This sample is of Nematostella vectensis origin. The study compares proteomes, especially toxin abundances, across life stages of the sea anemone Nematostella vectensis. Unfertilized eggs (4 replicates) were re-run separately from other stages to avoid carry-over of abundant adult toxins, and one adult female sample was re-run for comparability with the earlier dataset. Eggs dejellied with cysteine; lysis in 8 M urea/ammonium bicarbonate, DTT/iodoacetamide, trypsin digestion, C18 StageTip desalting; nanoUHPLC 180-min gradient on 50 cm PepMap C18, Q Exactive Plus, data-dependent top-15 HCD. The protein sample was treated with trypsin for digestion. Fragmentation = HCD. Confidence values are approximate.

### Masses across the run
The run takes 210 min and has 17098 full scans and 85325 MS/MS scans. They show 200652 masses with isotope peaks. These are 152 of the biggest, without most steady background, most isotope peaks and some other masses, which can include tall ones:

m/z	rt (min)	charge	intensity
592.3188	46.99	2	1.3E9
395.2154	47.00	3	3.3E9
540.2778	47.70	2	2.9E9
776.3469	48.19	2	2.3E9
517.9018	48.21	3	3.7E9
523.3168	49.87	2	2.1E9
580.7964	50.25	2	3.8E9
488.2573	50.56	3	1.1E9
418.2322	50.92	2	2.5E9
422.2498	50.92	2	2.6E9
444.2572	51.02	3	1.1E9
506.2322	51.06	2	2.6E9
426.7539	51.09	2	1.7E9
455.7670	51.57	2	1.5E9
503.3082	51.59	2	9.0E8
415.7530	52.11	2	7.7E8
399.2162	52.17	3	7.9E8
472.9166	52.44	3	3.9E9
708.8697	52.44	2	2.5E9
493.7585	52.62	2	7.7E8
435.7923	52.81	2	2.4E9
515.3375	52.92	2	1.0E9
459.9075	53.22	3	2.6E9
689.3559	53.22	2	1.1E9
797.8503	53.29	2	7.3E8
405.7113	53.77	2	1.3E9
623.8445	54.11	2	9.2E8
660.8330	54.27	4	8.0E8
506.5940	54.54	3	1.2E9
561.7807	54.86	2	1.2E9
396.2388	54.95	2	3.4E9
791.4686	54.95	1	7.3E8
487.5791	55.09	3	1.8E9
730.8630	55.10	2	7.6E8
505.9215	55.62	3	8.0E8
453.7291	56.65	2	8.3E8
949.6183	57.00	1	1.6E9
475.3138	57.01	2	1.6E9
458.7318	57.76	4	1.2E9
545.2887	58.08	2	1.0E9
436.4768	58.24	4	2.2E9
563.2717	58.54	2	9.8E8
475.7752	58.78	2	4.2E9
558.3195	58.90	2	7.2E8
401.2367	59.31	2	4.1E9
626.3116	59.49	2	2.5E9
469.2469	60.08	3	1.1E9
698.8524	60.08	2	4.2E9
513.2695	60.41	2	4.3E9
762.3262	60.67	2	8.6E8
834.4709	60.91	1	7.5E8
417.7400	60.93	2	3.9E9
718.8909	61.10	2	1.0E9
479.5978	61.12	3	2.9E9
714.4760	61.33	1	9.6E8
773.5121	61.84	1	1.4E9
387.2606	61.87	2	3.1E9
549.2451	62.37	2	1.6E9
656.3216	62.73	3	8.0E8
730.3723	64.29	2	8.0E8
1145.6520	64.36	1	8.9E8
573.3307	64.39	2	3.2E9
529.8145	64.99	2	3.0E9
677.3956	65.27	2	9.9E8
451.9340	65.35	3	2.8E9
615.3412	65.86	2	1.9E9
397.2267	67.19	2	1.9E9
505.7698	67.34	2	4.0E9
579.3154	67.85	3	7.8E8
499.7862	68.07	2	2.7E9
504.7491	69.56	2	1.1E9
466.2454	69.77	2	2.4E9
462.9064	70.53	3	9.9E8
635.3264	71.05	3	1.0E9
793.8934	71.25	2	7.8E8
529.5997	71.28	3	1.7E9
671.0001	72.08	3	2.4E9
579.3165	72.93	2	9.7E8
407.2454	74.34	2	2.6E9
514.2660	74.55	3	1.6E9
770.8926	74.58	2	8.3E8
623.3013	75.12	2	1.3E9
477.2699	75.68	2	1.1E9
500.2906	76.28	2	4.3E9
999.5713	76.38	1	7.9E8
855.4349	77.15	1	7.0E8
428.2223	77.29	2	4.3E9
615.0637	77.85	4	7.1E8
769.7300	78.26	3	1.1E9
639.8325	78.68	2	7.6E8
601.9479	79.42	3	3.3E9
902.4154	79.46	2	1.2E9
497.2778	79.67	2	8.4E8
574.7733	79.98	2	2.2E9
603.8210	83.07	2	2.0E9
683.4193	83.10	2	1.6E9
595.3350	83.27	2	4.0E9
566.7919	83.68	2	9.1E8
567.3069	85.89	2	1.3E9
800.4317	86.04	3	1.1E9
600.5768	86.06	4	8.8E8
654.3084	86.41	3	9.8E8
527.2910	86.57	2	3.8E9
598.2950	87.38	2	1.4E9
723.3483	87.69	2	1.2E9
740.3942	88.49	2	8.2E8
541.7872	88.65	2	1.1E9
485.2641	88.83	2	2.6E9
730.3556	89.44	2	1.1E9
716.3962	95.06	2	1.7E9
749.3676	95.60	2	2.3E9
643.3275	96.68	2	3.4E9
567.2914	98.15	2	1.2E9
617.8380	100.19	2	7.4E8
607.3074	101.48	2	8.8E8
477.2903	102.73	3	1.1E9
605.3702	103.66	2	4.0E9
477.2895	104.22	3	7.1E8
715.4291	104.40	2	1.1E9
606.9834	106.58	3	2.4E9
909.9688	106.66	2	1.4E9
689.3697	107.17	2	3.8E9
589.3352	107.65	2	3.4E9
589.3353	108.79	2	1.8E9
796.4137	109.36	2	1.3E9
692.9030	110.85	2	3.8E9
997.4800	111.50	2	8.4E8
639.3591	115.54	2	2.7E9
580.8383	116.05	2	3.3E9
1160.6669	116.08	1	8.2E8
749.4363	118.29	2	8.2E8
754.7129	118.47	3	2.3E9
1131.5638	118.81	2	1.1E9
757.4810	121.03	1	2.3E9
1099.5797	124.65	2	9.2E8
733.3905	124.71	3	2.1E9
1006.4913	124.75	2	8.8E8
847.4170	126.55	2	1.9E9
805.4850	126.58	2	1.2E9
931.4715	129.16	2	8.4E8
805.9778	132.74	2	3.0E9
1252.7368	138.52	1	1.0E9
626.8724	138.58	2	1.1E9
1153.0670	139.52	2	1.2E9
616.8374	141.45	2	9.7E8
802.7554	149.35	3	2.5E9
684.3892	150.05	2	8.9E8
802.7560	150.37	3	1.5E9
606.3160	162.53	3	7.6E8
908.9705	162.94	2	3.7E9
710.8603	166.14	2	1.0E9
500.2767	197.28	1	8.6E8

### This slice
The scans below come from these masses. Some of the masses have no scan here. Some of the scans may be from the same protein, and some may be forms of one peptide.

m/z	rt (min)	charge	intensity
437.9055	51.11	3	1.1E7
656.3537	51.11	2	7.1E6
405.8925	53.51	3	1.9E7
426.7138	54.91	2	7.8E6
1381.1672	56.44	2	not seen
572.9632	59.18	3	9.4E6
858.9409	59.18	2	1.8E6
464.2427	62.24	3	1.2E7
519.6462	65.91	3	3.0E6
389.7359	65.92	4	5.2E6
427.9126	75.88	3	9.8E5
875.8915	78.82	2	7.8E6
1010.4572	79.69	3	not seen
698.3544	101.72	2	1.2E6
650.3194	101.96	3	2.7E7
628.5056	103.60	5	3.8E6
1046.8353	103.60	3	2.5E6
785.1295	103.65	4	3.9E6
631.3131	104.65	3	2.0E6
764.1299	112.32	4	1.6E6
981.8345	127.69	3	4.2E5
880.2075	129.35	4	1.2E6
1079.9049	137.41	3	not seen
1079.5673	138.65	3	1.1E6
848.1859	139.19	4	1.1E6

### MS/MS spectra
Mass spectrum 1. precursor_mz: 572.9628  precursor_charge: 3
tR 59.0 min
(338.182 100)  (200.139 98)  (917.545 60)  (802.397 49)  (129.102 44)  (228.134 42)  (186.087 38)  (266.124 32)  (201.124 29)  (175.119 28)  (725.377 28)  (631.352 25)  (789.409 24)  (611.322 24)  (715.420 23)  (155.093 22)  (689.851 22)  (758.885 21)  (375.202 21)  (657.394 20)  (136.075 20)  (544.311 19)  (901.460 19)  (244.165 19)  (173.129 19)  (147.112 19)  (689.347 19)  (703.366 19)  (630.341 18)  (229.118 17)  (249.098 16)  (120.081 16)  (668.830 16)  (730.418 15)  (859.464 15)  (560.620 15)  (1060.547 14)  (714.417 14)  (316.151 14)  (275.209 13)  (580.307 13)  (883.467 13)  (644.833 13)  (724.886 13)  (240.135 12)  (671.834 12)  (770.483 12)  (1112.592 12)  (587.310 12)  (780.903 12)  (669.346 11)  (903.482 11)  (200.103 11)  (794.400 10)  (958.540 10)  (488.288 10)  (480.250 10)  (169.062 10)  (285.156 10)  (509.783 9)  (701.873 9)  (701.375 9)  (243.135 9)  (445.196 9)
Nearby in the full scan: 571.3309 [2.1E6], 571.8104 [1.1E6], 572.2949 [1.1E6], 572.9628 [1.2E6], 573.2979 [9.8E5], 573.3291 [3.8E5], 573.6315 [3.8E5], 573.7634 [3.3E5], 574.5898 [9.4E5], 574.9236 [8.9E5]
Matched peaks:
y1 +R 175.119
y6 689.347
y11²⁺ 587.310
y12²⁺ +D 644.833
y13²⁺ +L 701.375
y14²⁺ +D 758.885
b2 +SL 201.124
b3 +D 316.151
a2 173.129
y13²⁺ iso1 701.873
Top hit: SLDLDGNSILNDLATR (90%)
Protein: VWFA domain-containing protein (NEMVEDRAFT_v1g238894, A7RKA1)

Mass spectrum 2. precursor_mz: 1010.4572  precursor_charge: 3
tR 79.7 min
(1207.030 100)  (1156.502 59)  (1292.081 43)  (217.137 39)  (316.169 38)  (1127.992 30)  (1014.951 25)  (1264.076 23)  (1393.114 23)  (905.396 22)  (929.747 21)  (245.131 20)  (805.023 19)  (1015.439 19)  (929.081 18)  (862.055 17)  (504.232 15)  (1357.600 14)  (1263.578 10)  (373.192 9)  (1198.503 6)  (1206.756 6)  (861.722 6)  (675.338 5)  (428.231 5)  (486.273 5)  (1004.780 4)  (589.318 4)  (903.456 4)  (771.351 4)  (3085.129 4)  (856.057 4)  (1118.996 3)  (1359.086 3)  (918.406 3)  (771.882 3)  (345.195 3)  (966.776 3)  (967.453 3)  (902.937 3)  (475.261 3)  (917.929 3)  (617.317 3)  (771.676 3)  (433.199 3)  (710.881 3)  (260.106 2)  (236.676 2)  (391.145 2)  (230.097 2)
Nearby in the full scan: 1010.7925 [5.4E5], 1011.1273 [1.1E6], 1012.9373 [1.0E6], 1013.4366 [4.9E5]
Matched peaks:
y4 475.261
y6 +AE 675.338
y8 +VE 903.456
y17²⁺ 1014.951
y19²⁺ +PE 1127.992
y20²⁺ +G 1156.502
y21²⁺ +T 1207.030
y22²⁺ +I 1263.578
y23²⁺ +G 1292.081
y24²⁺ +M 1357.600
y25²⁺ +A 1393.114
y25³⁺ 929.081
y26³⁺ +I 966.776
b2 +MI 245.131
b3 +A 316.169
b5 +MG 504.232
b6 +I 617.317
y19-H2O²⁺ 1118.996
y21-NH3²⁺ 1198.503
a2 217.137
a6 589.318
precursor-NH3³⁺ 1004.780
internal-AMG 260.106
internal-IAMG 373.192
y22²⁺ iso1 1264.076
Top hit: MIAMGITGPEGHEMC(cam)RPEEVEAEATQR (90%)
Protein: dihydropyrimidinase (NEMVEDRAFT_v1g161336, A7RPQ7)

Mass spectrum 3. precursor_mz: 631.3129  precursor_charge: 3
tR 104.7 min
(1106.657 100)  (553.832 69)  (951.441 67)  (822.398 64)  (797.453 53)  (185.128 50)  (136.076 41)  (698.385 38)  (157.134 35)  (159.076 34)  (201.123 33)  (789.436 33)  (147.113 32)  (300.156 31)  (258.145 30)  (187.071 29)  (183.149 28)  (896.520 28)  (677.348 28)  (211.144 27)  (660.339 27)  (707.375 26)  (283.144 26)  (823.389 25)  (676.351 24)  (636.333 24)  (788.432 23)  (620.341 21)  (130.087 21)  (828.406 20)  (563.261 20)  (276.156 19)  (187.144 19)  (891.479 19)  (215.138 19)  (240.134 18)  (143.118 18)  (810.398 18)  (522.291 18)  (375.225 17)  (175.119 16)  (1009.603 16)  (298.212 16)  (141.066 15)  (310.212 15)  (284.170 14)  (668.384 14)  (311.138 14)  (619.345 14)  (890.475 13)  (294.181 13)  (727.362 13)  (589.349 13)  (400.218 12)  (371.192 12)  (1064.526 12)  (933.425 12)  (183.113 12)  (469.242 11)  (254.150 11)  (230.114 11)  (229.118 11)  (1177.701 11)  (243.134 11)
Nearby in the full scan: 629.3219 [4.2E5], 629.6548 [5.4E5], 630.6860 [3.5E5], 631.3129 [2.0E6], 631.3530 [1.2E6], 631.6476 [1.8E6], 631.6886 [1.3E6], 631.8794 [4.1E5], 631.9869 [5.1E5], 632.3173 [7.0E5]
Matched peaks:
y1 +K 147.113
y2 +E 276.156
y3 +V 375.225
y4 +F 522.291
y5 +N 636.333
y6 +A 707.375
y7 +D 822.398
y8 +E 951.441
y9 +L 1064.526
b2 +LA 185.128
b3 +L 298.212
b8 727.362
b9 +T 828.406
y1-NH3 130.087
y2-H2O 258.145
y8-H2O 933.425
b9-H2O 810.398
a2 157.134
internal-ALAD 371.192
Top hit: LALADAGDTLEDANFVEK (99%)
Protein: Leucine--tRNA ligase (NEMVEDRAFT_v1g107236, A7S771)
Further peaks fit a co-eluting peptide: ADLSGISAAPLVVSEVVHK, 3+, precursor 631.36. Ions: b2 187.071, y2 284.170, b3 300.156, y6 698.385, y7 797.453, y8 896.520, y9 1009.603, y10 1106.657, y11 1177.701

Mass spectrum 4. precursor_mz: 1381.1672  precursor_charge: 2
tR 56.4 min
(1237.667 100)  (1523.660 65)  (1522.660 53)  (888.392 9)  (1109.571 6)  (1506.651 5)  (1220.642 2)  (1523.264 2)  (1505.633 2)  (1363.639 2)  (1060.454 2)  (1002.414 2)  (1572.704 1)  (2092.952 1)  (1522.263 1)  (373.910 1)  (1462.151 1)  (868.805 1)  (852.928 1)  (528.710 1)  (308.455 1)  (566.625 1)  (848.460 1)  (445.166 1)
Matched peaks: none
Top hit: no reliable match

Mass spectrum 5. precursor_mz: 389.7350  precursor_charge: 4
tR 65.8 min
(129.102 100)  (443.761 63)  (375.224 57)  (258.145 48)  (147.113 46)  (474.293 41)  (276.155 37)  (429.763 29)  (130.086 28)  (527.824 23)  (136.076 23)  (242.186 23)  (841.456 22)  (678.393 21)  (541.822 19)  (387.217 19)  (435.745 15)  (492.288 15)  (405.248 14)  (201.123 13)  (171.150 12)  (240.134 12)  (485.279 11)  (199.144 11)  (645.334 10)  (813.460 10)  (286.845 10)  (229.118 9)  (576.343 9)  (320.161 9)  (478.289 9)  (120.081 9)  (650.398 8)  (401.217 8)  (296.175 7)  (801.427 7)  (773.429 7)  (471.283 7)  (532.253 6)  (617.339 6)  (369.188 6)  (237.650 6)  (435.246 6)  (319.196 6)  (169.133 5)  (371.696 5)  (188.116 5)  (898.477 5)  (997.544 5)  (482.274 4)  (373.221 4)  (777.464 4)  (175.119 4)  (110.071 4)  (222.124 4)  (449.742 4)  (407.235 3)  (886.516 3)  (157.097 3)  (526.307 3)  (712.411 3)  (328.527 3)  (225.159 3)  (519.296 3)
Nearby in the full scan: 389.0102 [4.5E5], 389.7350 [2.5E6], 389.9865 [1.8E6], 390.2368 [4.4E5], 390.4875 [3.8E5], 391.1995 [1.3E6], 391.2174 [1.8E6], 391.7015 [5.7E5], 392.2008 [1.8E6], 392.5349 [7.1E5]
Matched peaks:
y1 +K 147.113
y2 +E 276.155
y3 +V 375.224
y3²⁺ 188.116
y4 +V 474.293
y4²⁺ 237.650
y10²⁺ 576.343
b2 +LK 242.186
b3 +Y 405.248
b6 +PDR 773.429
b6²⁺ 387.217
b7 +I 886.516
b7²⁺ 443.761
b7³⁺ 296.175
b8²⁺ +P 492.288
b8³⁺ 328.527
b9²⁺ +V 541.822
y1-H2O 129.102
y1-NH3 130.086
y2-H2O 258.145
b2-NH3 225.159
b4-NH3 485.279
b7-NH3²⁺ 435.246
internal-VV-CO 171.150
internal-VV 199.144
internal-VE-CO 201.123
internal-VE 229.118
internal-PDR 369.188
internal-PDRI 482.274
internal-YPDR 532.253
internal-PDRIPV 678.393
imm(Y) 136.076
Top hit: LKYPDRIPVVVEK (99%)
Protein: Gamma-aminobutyric acid receptor-associated protein-like 2 (NEMVEDRAFT_v1g181063, A7RRA1)

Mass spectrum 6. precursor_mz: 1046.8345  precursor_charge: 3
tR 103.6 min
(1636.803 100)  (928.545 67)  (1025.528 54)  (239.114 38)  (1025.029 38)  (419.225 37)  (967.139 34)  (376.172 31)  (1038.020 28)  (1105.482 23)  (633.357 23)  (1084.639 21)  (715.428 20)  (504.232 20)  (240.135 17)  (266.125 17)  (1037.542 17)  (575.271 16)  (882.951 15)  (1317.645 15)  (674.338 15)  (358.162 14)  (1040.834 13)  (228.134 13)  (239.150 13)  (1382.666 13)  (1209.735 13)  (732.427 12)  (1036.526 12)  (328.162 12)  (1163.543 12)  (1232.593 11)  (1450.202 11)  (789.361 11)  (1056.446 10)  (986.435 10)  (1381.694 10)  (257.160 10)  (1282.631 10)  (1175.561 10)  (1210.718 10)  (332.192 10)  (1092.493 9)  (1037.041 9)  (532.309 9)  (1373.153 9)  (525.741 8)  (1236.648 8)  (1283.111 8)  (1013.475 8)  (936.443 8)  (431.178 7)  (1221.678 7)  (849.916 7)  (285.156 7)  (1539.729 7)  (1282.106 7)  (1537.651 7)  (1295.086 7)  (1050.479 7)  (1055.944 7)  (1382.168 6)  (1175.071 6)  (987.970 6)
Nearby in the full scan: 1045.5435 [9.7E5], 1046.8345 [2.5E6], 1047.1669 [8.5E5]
Matched peaks:
y3 +QGK 332.192
y4 +S 419.225
y5 +I 532.309
y6 +T 633.357
y7 +V 732.427
y9 +PV 928.545
y11 +GV 1084.639
y12 +H 1221.678
y16²⁺ 849.916
y18²⁺ +FE 987.970
y21²⁺ +FNI 1175.071
y22²⁺ +D 1232.593
y23²⁺ +V 1282.106
y24²⁺ +A 1317.645
y26²⁺ +HQ 1450.202
y26³⁺ 967.139
b2 +TH 239.114
b3 +H 376.172
b4 +Q 504.232
b5 +A 575.271
b6 +V 674.338
b7 +D 789.361
b8 +F 936.443
b9 +N 1050.479
b9²⁺ 525.741
b10 +I 1163.543
b18²⁺ 1055.944
b19²⁺ +V 1105.482
y25-NH3²⁺ 1373.153
b3-H2O 358.162
b23-NH3²⁺ 1295.086
precursor-NH3³⁺ 1040.834
internal-NI 228.134
internal-HQ 266.125
b18²⁺ iso1 1056.446
Top hit: THHQAVDFNIFEGMEC(cam)HGVPVVTISQGK at M+1 (99%)
Protein: dihydropyrimidinase (NEMVEDRAFT_v1g161336, A7RPQ7)

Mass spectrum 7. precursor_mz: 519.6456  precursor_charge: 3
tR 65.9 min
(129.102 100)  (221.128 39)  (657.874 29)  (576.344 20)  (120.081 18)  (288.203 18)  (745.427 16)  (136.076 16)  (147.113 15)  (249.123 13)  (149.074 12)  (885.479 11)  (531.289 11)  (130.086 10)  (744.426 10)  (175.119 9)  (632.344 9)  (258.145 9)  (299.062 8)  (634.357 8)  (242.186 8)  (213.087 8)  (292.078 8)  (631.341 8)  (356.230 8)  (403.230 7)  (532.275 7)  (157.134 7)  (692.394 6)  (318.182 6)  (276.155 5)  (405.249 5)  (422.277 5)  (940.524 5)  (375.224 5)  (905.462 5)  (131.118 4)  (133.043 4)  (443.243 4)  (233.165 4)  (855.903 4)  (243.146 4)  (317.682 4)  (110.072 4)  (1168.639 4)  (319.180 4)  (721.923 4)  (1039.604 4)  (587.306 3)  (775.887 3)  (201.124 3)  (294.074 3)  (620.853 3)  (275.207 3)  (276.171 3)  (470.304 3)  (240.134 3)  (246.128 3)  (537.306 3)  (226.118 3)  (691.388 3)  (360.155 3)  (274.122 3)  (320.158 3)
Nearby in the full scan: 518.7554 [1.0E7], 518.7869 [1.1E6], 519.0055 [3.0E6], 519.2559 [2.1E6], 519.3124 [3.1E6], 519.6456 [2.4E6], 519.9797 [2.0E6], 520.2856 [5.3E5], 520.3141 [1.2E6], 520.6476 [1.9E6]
Matched peaks:
y1 +K 147.113
y2 +E 276.155
y3 +V 375.224
y8²⁺ 470.304
y10²⁺ +PD 576.344
y11²⁺ +Y 657.874
y12²⁺ +K 721.923
b2 +LK 242.186
b3 +Y 405.249
y1-H2O 129.102
y1-NH3 130.086
y2-H2O 258.145
imm(Y) 136.076
Top hit: LKYPDRIPVVVEK at M+1 (99%)
Protein: Gamma-aminobutyric acid receptor-associated protein-like 2 (NEMVEDRAFT_v1g181063, A7RRA1)

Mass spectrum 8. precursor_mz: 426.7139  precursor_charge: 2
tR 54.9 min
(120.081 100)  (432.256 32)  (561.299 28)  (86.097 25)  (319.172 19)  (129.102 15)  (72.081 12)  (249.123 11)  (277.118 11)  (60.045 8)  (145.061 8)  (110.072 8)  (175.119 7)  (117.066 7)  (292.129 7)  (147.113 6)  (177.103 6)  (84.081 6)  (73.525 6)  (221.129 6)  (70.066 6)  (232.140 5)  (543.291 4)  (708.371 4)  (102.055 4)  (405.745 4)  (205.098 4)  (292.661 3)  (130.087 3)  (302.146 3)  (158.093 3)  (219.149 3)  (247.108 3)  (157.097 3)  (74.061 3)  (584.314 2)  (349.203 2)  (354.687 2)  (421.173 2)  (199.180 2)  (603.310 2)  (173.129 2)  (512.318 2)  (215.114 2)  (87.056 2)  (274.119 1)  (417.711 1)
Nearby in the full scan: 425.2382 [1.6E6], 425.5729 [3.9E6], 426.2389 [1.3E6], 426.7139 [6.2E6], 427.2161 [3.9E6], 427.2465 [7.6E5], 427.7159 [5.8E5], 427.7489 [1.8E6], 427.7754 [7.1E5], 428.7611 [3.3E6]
Matched peaks:
y1 +R 175.119
y2 +G 232.140
y3 +S 319.172
y4 +L 432.256
y5 +E 561.299
y6 +F 708.371
y6²⁺ 354.687
b2 +SG 145.061
b3 +F 292.129
b4 +E 421.173
y1-NH3 158.093
y2-NH3 215.114
y3-NH3 302.146
y5-H2O 543.291
b3-H2O 274.119
a1 60.045
a2 117.066
precursor-H2O²⁺ 417.711
internal-GF-CO 177.103
internal-GF 205.098
internal-FE-CO 249.123
internal-FE 277.118
imm(L/I) 86.097
imm(E) 102.055
imm(F) 120.081
Top hit: SGFELSGR (99%)
Protein: dihydropyrimidinase (NEMVEDRAFT_v1g161336, A7RPQ7)

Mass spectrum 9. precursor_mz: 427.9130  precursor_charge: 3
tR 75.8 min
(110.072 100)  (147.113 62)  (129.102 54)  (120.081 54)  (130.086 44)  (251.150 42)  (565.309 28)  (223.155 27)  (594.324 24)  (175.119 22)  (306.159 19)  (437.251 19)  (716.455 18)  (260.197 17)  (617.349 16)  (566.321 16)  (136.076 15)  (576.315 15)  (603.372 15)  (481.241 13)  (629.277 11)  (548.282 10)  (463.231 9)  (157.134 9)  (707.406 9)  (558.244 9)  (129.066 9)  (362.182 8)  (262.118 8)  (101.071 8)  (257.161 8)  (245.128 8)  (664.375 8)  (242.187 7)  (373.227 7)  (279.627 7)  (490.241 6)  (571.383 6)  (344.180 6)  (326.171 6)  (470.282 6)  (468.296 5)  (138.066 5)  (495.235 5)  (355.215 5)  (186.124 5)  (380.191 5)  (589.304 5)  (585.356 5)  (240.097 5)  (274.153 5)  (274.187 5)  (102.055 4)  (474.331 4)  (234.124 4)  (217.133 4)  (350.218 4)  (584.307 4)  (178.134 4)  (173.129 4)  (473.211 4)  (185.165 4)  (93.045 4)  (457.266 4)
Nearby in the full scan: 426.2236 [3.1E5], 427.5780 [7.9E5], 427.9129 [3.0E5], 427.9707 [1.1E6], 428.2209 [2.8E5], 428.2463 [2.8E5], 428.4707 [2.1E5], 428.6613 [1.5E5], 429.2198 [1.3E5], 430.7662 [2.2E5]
Matched peaks:
y1 +R 175.119
y2 +V 274.187
y3 +Y 437.251
y4 +Q 565.309
y5 +V 664.375
b2 +KL 242.187
b3 +M 373.227
b4 +P 470.282
b5 +F 617.349
y2-NH3 257.161
y4-NH3 548.282
b3-H2O 355.215
imm(Q) 101.071
imm(F) 120.081
imm(Y) 136.076
Top hit: KLMPFVQYVR at M+1 (99%)
Protein: Leucine--tRNA ligase (NEMVEDRAFT_v1g107236, A7S771)

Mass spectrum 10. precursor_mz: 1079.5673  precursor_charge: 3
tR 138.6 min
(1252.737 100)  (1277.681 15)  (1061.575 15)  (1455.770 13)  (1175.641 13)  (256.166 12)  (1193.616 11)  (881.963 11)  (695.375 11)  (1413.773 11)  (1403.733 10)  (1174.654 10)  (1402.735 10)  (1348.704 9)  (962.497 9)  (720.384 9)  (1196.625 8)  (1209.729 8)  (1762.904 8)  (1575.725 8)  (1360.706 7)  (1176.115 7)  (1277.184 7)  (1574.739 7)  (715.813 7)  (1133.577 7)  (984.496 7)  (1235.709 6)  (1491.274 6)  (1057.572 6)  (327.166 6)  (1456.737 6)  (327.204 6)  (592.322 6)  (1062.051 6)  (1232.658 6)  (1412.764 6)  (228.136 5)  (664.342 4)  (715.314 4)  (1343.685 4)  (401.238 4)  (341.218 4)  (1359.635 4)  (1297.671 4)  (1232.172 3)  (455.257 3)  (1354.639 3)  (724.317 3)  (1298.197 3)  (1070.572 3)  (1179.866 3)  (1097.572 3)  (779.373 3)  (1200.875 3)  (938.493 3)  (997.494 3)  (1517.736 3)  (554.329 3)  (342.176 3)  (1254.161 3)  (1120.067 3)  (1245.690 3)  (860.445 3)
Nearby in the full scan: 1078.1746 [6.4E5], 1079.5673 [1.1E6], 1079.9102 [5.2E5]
Matched peaks:
y9 1193.616
y15 1762.904
y15²⁺ 881.963
y16²⁺ +I 938.493
y18²⁺ +FV 1061.575
y20²⁺ +ID 1175.641
y21²⁺ +I 1232.172
y22²⁺ +M 1297.671
y26²⁺ 1455.770
y27²⁺ +A 1491.274
b3 +AAL 256.166
b4 +A 327.204
b12-H2O 1097.572
b14-H2O 1343.685
b22-NH3²⁺ 1070.572
Top hit: AALAGGTTMIIDFVIPAKGESLLEAYDKWR (90%)
Protein: dihydropyrimidinase (NEMVEDRAFT_v1g161336, A7RPQ7)

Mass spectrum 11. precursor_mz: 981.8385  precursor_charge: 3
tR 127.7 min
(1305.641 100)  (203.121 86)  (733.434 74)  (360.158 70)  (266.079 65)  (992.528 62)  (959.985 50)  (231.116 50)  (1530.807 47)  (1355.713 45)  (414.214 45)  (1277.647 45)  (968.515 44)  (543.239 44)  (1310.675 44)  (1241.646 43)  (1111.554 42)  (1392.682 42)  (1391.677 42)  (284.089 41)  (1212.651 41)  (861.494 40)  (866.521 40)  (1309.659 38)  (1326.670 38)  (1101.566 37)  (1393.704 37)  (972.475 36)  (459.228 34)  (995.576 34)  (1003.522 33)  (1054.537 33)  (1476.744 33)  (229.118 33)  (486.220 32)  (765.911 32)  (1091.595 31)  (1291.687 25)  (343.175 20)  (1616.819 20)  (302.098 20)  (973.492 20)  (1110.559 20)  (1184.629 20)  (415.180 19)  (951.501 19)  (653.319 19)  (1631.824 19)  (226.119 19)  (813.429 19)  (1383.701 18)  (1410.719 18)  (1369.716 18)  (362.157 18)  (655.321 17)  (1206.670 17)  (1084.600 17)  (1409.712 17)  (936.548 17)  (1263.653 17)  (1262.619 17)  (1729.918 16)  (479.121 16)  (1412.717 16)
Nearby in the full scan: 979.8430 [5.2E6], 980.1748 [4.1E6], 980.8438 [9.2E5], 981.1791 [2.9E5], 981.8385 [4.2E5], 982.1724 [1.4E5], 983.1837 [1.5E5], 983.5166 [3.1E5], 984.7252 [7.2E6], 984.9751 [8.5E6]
Matched peaks:
y7 733.434
y8 +Q 861.494
y9 +M 992.528
y10 +V 1091.595
y12 +GE 1277.647
y16 1616.819
y17 +L 1729.918
y23²⁺ 1206.670
b12 1326.670
b13 +G 1383.701
y24-NH3²⁺ 1241.646
y26-H2O²⁺ 1369.716
b12-NH3 1309.659
b12-NH3²⁺ 655.321
internal-EVM 360.158
internal-LHY 414.214
Top hit: EGEQSVIGLHYLGPNAGEVMQGFAVAIR at M+1 (90%)
Protein: Pyridine nucleotide-disulphide oxidoreductase dimerisation domain-containing protein (NEMVEDRAFT_v1g89054, A7RPR6)

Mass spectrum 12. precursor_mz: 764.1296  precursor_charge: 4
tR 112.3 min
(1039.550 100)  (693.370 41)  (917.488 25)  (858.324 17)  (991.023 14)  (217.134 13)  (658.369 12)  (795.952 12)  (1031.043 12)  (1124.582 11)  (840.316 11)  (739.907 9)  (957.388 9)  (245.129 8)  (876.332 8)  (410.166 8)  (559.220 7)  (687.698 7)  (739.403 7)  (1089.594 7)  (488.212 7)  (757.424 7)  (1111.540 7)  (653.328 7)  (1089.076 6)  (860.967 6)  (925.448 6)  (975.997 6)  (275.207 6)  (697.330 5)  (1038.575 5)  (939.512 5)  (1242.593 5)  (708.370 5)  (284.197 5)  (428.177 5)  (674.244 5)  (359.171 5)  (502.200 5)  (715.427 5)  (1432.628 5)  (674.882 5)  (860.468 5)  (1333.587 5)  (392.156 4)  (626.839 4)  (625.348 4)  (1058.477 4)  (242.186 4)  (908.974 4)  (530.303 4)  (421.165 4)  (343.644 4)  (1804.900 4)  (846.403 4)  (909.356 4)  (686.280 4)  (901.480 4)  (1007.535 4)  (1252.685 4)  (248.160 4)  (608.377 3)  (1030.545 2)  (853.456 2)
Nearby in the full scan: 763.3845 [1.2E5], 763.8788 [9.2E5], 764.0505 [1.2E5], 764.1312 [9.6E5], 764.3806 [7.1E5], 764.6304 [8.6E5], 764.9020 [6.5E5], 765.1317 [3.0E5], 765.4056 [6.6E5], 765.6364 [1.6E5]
Matched peaks:
y2 +KK 275.207
y5 +GYL 608.377
y10²⁺ 625.348
y11²⁺ +V 674.882
y12²⁺ +E 739.403
y13²⁺ +L 795.952
y14²⁺ +E 860.468
y15²⁺ +N 917.488
y16²⁺ +F 991.023
y17²⁺ +P 1039.550
y17³⁺ 693.370
y18²⁺ +V 1089.076
b5 428.177
b6 +M 559.220
b7 +D 674.244
b9 +TT 876.332
y15-NH3²⁺ 908.974
y17-H2O²⁺ 1030.545
y17-NH3²⁺ 1031.043
b5-H2O 410.166
b9-H2O 858.324
b10-H2O 957.388
internal-PF-CO 217.134
internal-LK 242.186
internal-PF 245.129
internal-PFN 359.171
internal-PFNE 488.212
y12²⁺ iso1 739.907
y14²⁺ iso1 860.967
Top hit: DGPSAMDTTVPFNELEVLRENEGYLKK at M+1 (99%)
Protein: Leucine--tRNA ligase (NEMVEDRAFT_v1g107236, A7S771)

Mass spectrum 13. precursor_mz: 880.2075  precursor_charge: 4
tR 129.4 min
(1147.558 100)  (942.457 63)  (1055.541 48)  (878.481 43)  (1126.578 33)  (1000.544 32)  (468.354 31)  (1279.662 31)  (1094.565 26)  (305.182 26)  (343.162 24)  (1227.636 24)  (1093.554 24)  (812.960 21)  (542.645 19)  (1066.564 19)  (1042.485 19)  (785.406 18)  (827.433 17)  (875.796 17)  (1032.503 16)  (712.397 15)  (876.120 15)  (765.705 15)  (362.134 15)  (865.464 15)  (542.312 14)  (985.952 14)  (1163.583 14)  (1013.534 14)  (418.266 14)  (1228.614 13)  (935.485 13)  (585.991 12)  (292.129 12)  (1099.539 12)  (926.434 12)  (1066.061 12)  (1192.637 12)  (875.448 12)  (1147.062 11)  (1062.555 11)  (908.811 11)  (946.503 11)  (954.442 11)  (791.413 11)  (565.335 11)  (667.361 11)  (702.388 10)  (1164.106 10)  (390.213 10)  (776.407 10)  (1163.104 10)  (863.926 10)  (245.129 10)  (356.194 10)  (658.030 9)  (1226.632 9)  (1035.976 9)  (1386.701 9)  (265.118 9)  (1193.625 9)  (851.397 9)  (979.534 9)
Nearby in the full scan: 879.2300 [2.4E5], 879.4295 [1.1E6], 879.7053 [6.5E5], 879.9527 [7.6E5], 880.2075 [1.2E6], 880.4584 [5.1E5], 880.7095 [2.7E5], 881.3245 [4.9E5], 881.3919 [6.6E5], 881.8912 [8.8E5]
Matched peaks:
y3 +GTK 305.182
y4 +I 418.266
y5 +F 565.335
y6 +F 712.397
y7 +D 827.433
y8 +D 942.457
y9 +I 1055.541
y10 +A 1126.578
y11 +T 1227.636
b4 468.354
b15²⁺ 812.960
b15³⁺ 542.312
b16²⁺ +M 878.481
b16³⁺ 585.991
b18²⁺ +PF 1000.544
b18³⁺ 667.361
b19²⁺ +M 1066.061
b20²⁺ +G 1094.565
b26³⁺ 935.485
precursor-NH3⁴⁺ 875.448
internal-PF 245.129
internal-GGID 343.162
b15³⁺ iso1 542.645
b19²⁺ iso1 1066.564
Top hit: KLILPGGIDTHTHLQMPFMGTTAIDDFFIGTK at M+2 (90%)
Protein: dihydropyrimidinase (NEMVEDRAFT_v1g161336, A7RPQ7)

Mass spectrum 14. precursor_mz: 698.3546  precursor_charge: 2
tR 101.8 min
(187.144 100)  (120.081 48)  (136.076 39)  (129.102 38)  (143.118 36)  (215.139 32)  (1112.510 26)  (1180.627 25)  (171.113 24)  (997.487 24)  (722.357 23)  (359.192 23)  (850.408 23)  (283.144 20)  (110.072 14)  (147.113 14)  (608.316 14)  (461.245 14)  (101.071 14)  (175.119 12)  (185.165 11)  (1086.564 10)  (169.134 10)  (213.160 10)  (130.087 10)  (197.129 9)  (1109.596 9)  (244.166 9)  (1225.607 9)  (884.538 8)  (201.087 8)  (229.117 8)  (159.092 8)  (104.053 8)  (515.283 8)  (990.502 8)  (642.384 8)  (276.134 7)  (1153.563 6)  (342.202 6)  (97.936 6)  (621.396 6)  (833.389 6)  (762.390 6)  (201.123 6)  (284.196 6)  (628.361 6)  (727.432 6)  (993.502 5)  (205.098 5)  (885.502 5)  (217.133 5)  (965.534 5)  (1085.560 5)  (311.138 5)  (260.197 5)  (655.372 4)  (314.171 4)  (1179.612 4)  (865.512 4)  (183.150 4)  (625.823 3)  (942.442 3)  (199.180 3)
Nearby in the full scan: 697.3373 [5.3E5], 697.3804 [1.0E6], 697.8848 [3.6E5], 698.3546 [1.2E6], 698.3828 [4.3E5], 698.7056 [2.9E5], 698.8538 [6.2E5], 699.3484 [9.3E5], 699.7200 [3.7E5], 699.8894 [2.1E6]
Matched peaks:
y1 +R 175.119
y4 +TNA 461.245
y5 +F 608.316
y6 +N 722.357
y7 +Q 850.408
y8 +F 997.487
y9 +D 1112.510
y10 +I 1225.607
b2 +GI 171.113
b3 +I 284.196
y7-NH3 833.389
a2 143.118
internal-IID 342.202
imm(Q) 101.071
imm(F) 120.081
Top hit: GIIDFQNFTNAR (99%)
Protein: Protein kintoun (NEMVEDRAFT_v1g211205, A7SEW3)

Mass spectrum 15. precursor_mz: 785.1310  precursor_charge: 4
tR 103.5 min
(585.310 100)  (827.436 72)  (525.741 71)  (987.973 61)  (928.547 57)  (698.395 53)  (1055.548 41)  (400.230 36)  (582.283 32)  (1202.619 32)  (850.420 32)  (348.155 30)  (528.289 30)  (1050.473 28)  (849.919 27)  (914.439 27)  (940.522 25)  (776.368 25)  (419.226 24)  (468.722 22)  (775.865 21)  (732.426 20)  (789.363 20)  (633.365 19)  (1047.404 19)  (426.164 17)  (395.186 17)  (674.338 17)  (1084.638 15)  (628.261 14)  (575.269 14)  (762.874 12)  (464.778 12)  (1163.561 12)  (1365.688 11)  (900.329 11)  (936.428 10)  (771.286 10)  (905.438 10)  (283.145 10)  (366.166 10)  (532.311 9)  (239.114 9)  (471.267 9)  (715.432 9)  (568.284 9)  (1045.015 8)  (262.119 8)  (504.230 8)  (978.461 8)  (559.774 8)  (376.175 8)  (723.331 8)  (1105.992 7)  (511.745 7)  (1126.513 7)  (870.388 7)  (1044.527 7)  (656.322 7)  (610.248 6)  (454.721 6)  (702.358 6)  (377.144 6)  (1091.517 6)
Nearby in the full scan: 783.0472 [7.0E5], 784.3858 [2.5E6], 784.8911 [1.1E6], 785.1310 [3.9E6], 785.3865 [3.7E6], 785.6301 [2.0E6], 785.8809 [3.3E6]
Matched peaks:
y4 419.226
y5 +I 532.311
y6 +T 633.365
y7 +V 732.426
y9 +PV 928.547
y9²⁺ 464.778
y11 +GV 1084.638
y16²⁺ 849.919
y17²⁺ +E 914.439
y18²⁺ +F 987.973
y19²⁺ +I 1044.527
b2 +TH 239.114
b3 +H 376.175
b4 +Q 504.230
b5 +A 575.269
b6 +V 674.338
b7 +D 789.363
b7²⁺ 395.186
b8 +F 936.428
b8²⁺ 468.722
b9 +N 1050.473
b9²⁺ 525.741
b10 +I 1163.561
b10²⁺ 582.283
y17-H2O²⁺ 905.438
b6-H2O 656.322
b15-NH3²⁺ 870.388
internal-FN 262.119
internal-DFN 377.144
y16²⁺ iso1 850.420
Top hit: THHQAVDFNIFEGMEC(cam)HGVPVVTISQGK (99%)
Protein: dihydropyrimidinase (NEMVEDRAFT_v1g161336, A7RPQ7)
Further peaks fit a co-eluting peptide: TTYFDIEIGGAPAGR, 2+, precursor 784.39. Ions: b3 366.166, y4 400.230, y5 471.267, y6 528.289, y7 585.310, b5 628.261, y8 698.395, y9 827.436, y10 940.522, y11 1055.548, y12 1202.619, y13 1365.688

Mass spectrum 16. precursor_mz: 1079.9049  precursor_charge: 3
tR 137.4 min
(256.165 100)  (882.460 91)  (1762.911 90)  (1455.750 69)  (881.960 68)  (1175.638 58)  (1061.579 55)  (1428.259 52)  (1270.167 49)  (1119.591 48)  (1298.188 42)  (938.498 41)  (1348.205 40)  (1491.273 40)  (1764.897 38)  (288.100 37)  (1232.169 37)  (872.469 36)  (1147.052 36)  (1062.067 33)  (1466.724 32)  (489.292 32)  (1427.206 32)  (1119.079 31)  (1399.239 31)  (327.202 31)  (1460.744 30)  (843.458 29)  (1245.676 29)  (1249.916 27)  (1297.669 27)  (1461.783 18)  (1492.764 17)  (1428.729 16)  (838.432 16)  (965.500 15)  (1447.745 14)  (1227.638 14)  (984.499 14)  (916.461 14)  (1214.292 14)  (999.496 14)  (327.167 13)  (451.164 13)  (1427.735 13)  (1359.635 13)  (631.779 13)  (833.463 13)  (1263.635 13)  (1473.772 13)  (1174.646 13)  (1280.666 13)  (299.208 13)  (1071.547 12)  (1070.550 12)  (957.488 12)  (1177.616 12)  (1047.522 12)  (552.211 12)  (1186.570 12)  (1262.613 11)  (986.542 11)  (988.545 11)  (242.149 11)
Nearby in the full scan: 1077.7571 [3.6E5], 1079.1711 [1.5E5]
Matched peaks:
y3 +KWR 489.292
y6 +AYD 838.432
y10 1280.666
y12 +GE 1466.724
y15 +PAK 1762.911
y15²⁺ 881.960
y16²⁺ +I 938.498
y18²⁺ +FV 1061.579
y19²⁺ +D 1119.079
y20²⁺ +I 1175.638
y21²⁺ +I 1232.169
y22²⁺ +M 1297.669
y23²⁺ +T 1348.205
y26²⁺ +GGT 1455.750
y27²⁺ +A 1491.273
b3 +AAL 256.165
b4 +A 327.202
y10-NH3 1263.635
a4 299.208
internal-LAG 242.149
y15²⁺ iso1 882.460
Top hit: AALAGGTTMIIDFVIPAKGESLLEAYDKWR at M+1 (90%)
Protein: dihydropyrimidinase (NEMVEDRAFT_v1g161336, A7RPQ7)

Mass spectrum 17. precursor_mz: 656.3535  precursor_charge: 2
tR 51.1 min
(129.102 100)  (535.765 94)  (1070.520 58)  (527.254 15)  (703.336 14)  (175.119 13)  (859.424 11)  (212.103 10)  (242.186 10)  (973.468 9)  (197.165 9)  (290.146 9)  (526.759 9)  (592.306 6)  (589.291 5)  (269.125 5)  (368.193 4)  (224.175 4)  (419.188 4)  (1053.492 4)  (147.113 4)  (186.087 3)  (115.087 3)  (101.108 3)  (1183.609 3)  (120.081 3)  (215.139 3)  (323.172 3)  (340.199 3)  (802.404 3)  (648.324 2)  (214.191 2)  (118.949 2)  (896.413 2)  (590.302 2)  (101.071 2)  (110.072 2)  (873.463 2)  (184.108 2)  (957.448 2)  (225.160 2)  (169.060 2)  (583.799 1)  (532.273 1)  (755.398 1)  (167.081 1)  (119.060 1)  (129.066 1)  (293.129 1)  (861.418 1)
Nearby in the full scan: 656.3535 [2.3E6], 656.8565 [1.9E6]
Matched peaks:
y1 +R 175.119
y2 +D 290.146
y3 +E 419.188
y4 +I 532.273
y5 +G 589.291
y6 +N 703.336
y7 +V 802.404
y8 +G 859.424
y9 +N 973.468
y10 +P 1070.520
y10²⁺ 535.765
y11 +I 1183.609
y11²⁺ 592.306
b2 +KI 242.186
y10-NH3 1053.492
y10-H2O²⁺ 526.759
y10-NH3²⁺ 527.254
y11-NH3²⁺ 583.799
b2-H2O 224.175
b2-NH3 225.160
a1 101.108
a2 214.191
internal-PN-CO 184.108
internal-PN 212.103
internal-PNG 269.125
internal-PNGV 368.193
Top hit: KIPNGVNGIEDR (99%)
Protein: dihydropyrimidinase (NEMVEDRAFT_v1g161336, A7RPQ7)

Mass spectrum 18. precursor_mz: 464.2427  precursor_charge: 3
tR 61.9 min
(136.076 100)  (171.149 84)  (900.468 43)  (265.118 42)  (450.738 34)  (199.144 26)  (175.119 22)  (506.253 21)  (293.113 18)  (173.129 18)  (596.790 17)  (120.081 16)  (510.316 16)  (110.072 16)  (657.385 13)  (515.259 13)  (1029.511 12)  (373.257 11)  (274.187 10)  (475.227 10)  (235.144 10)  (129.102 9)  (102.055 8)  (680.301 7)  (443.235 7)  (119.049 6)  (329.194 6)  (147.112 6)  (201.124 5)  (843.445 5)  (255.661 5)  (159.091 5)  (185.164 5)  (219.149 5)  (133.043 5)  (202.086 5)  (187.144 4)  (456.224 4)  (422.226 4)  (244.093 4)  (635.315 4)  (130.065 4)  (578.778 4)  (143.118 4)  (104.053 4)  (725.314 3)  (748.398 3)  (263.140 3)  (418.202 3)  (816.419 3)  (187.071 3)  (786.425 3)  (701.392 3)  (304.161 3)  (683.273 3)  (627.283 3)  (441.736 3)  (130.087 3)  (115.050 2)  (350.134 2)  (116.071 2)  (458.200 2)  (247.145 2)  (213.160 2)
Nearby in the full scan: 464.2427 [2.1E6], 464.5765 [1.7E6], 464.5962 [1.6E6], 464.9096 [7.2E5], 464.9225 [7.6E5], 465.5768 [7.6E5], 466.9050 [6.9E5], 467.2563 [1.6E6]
Matched peaks:
y1 +R 175.119
y2 +V 274.187
y3 +V 373.257
y4 +H 510.316
y4²⁺ 255.661
y5 +F 657.385
y5²⁺ 329.194
y6 +E 786.425
y7 +G 843.445
y7²⁺ 422.226
y8 +G 900.468
y8²⁺ 450.738
y9 +E 1029.511
y9²⁺ 515.259
y10²⁺ +Y 596.790
b2 +VV 199.144
y4-NH3²⁺ 247.145
y8-H2O²⁺ 441.736
y9-H2O²⁺ 506.253
a2 171.149
internal-GG 115.050
internal-EG 187.071
internal-VY-CO 235.144
internal-EGG 244.093
internal-VY 263.140
internal-YE-CO 265.118
internal-YE 293.113
internal-YEG 350.134
imm(E) 102.055
imm(H) 110.072
imm(F) 120.081
imm(Y) 136.076
Top hit: VVYEGGEFHVVR (99%)
Protein: dihydropyrimidinase (NEMVEDRAFT_v1g161336, A7RPQ7)

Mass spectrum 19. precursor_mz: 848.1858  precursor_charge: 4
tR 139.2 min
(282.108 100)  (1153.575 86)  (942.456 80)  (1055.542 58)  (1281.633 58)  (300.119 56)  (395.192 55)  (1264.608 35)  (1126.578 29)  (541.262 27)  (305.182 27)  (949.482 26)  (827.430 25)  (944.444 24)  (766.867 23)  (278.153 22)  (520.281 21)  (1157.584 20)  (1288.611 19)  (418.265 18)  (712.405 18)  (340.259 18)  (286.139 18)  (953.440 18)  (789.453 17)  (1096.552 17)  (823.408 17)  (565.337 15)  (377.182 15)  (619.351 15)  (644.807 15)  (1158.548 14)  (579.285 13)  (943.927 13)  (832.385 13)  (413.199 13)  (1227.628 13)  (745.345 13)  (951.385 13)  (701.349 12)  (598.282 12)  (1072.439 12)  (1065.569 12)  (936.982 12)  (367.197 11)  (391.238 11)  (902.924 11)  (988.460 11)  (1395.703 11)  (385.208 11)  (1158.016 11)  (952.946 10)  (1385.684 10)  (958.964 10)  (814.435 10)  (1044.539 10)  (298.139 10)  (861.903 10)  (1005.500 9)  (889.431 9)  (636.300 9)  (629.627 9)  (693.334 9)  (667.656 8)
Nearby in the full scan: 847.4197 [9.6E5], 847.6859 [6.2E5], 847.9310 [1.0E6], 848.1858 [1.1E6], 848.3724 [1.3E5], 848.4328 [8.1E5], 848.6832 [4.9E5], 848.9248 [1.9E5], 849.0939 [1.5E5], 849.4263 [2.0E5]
Matched peaks:
y3 +GTK 305.182
y4 +I 418.265
y5 +F 565.337
y6 +F 712.405
y7 +D 827.430
y8 +D 942.456
y9 +I 1055.542
y10 +A 1126.578
y11 +T 1227.628
y13 +GT 1385.684
b3 +LIL 340.259
b15²⁺ 814.435
y15-H2O²⁺ 823.408
internal-GID 286.139
internal-PGGIDT 541.262
Top hit: LILPGGIDTHTHLQMPFMGTTAIDDFFIGTK at M+2 (90%)
Protein: dihydropyrimidinase (NEMVEDRAFT_v1g161336, A7RPQ7)

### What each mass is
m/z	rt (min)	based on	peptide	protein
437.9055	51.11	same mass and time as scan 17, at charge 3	KIPNGVNGIEDR	dihydropyrimidinase (A7RPQ7)
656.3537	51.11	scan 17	KIPNGVNGIEDR	dihydropyrimidinase (A7RPQ7)
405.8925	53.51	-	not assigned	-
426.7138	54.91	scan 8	SGFELSGR	dihydropyrimidinase (A7RPQ7)
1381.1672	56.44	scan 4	not assigned	-
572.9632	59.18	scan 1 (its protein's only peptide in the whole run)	SLDLDGNSILNDLATR	VWFA domain-containing protein (A7RKA1) (rests on one peptide)
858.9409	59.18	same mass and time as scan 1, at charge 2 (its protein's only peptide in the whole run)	SLDLDGNSILNDLATR	VWFA domain-containing protein (A7RKA1) (rests on one peptide)
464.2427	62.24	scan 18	VVYEGGEFHVVR	dihydropyrimidinase (A7RPQ7)
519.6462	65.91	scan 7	LKYPDRIPVVVEK at M+1	Gamma-aminobutyric acid receptor-associated protein-like 2 (A7RRA1)
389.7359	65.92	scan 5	LKYPDRIPVVVEK	Gamma-aminobutyric acid receptor-associated protein-like 2 (A7RRA1)
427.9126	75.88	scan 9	KLMPFVQYVR at M+1	Leucine--tRNA ligase (A7S771)
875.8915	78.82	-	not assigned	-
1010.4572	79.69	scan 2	MIAMGITGPEGHEMC(cam)RPEEVEAEATQR	dihydropyrimidinase (A7RPQ7)
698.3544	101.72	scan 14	GIIDFQNFTNAR	Protein kintoun (A7SEW3)
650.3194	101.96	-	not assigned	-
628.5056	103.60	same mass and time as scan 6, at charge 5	THHQAVDFNIFEGMEC(cam)HGVPVVTISQGK at M+1	dihydropyrimidinase (A7RPQ7)
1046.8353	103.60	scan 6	THHQAVDFNIFEGMEC(cam)HGVPVVTISQGK at M+1	dihydropyrimidinase (A7RPQ7)
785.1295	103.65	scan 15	THHQAVDFNIFEGMEC(cam)HGVPVVTISQGK	dihydropyrimidinase (A7RPQ7)
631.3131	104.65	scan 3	LALADAGDTLEDANFVEK	Leucine--tRNA ligase (A7S771)
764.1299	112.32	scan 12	DGPSAMDTTVPFNELEVLRENEGYLKK at M+1	Leucine--tRNA ligase (A7S771)
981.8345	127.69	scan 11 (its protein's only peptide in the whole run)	EGEQSVIGLHYLGPNAGEVMQGFAVAIR at M+1	Pyridine nucleotide-disulphide oxidoreductase dimerisation domain-containing protein (A7RPR6) (rests on one peptide)
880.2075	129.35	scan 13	KLILPGGIDTHTHLQMPFMGTTAIDDFFIGTK at M+2	dihydropyrimidinase (A7RPQ7)
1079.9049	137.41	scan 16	AALAGGTTMIIDFVIPAKGESLLEAYDKWR at M+1	dihydropyrimidinase (A7RPQ7)
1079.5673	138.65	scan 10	AALAGGTTMIIDFVIPAKGESLLEAYDKWR	dihydropyrimidinase (A7RPQ7)
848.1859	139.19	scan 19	LILPGGIDTHTHLQMPFMGTTAIDDFFIGTK at M+2	dihydropyrimidinase (A7RPQ7)

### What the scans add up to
- Scans 2, 6, 8, 10, 13, 15, 16, 17, 18 and 19: 8 peptides of dihydropyrimidinase (NEMVEDRAFT_v1g161336, A7RPQ7). These scans cover residues 57-118, 206-232, 344-355, 418-457 and 534-541 of its 569 residues.
- Scans 3, 9 and 12: 3 peptides of Leucine--tRNA ligase (NEMVEDRAFT_v1g107236, A7S771). These scans cover residues 3-20, 250-259 and 265-291 of its 336 residues.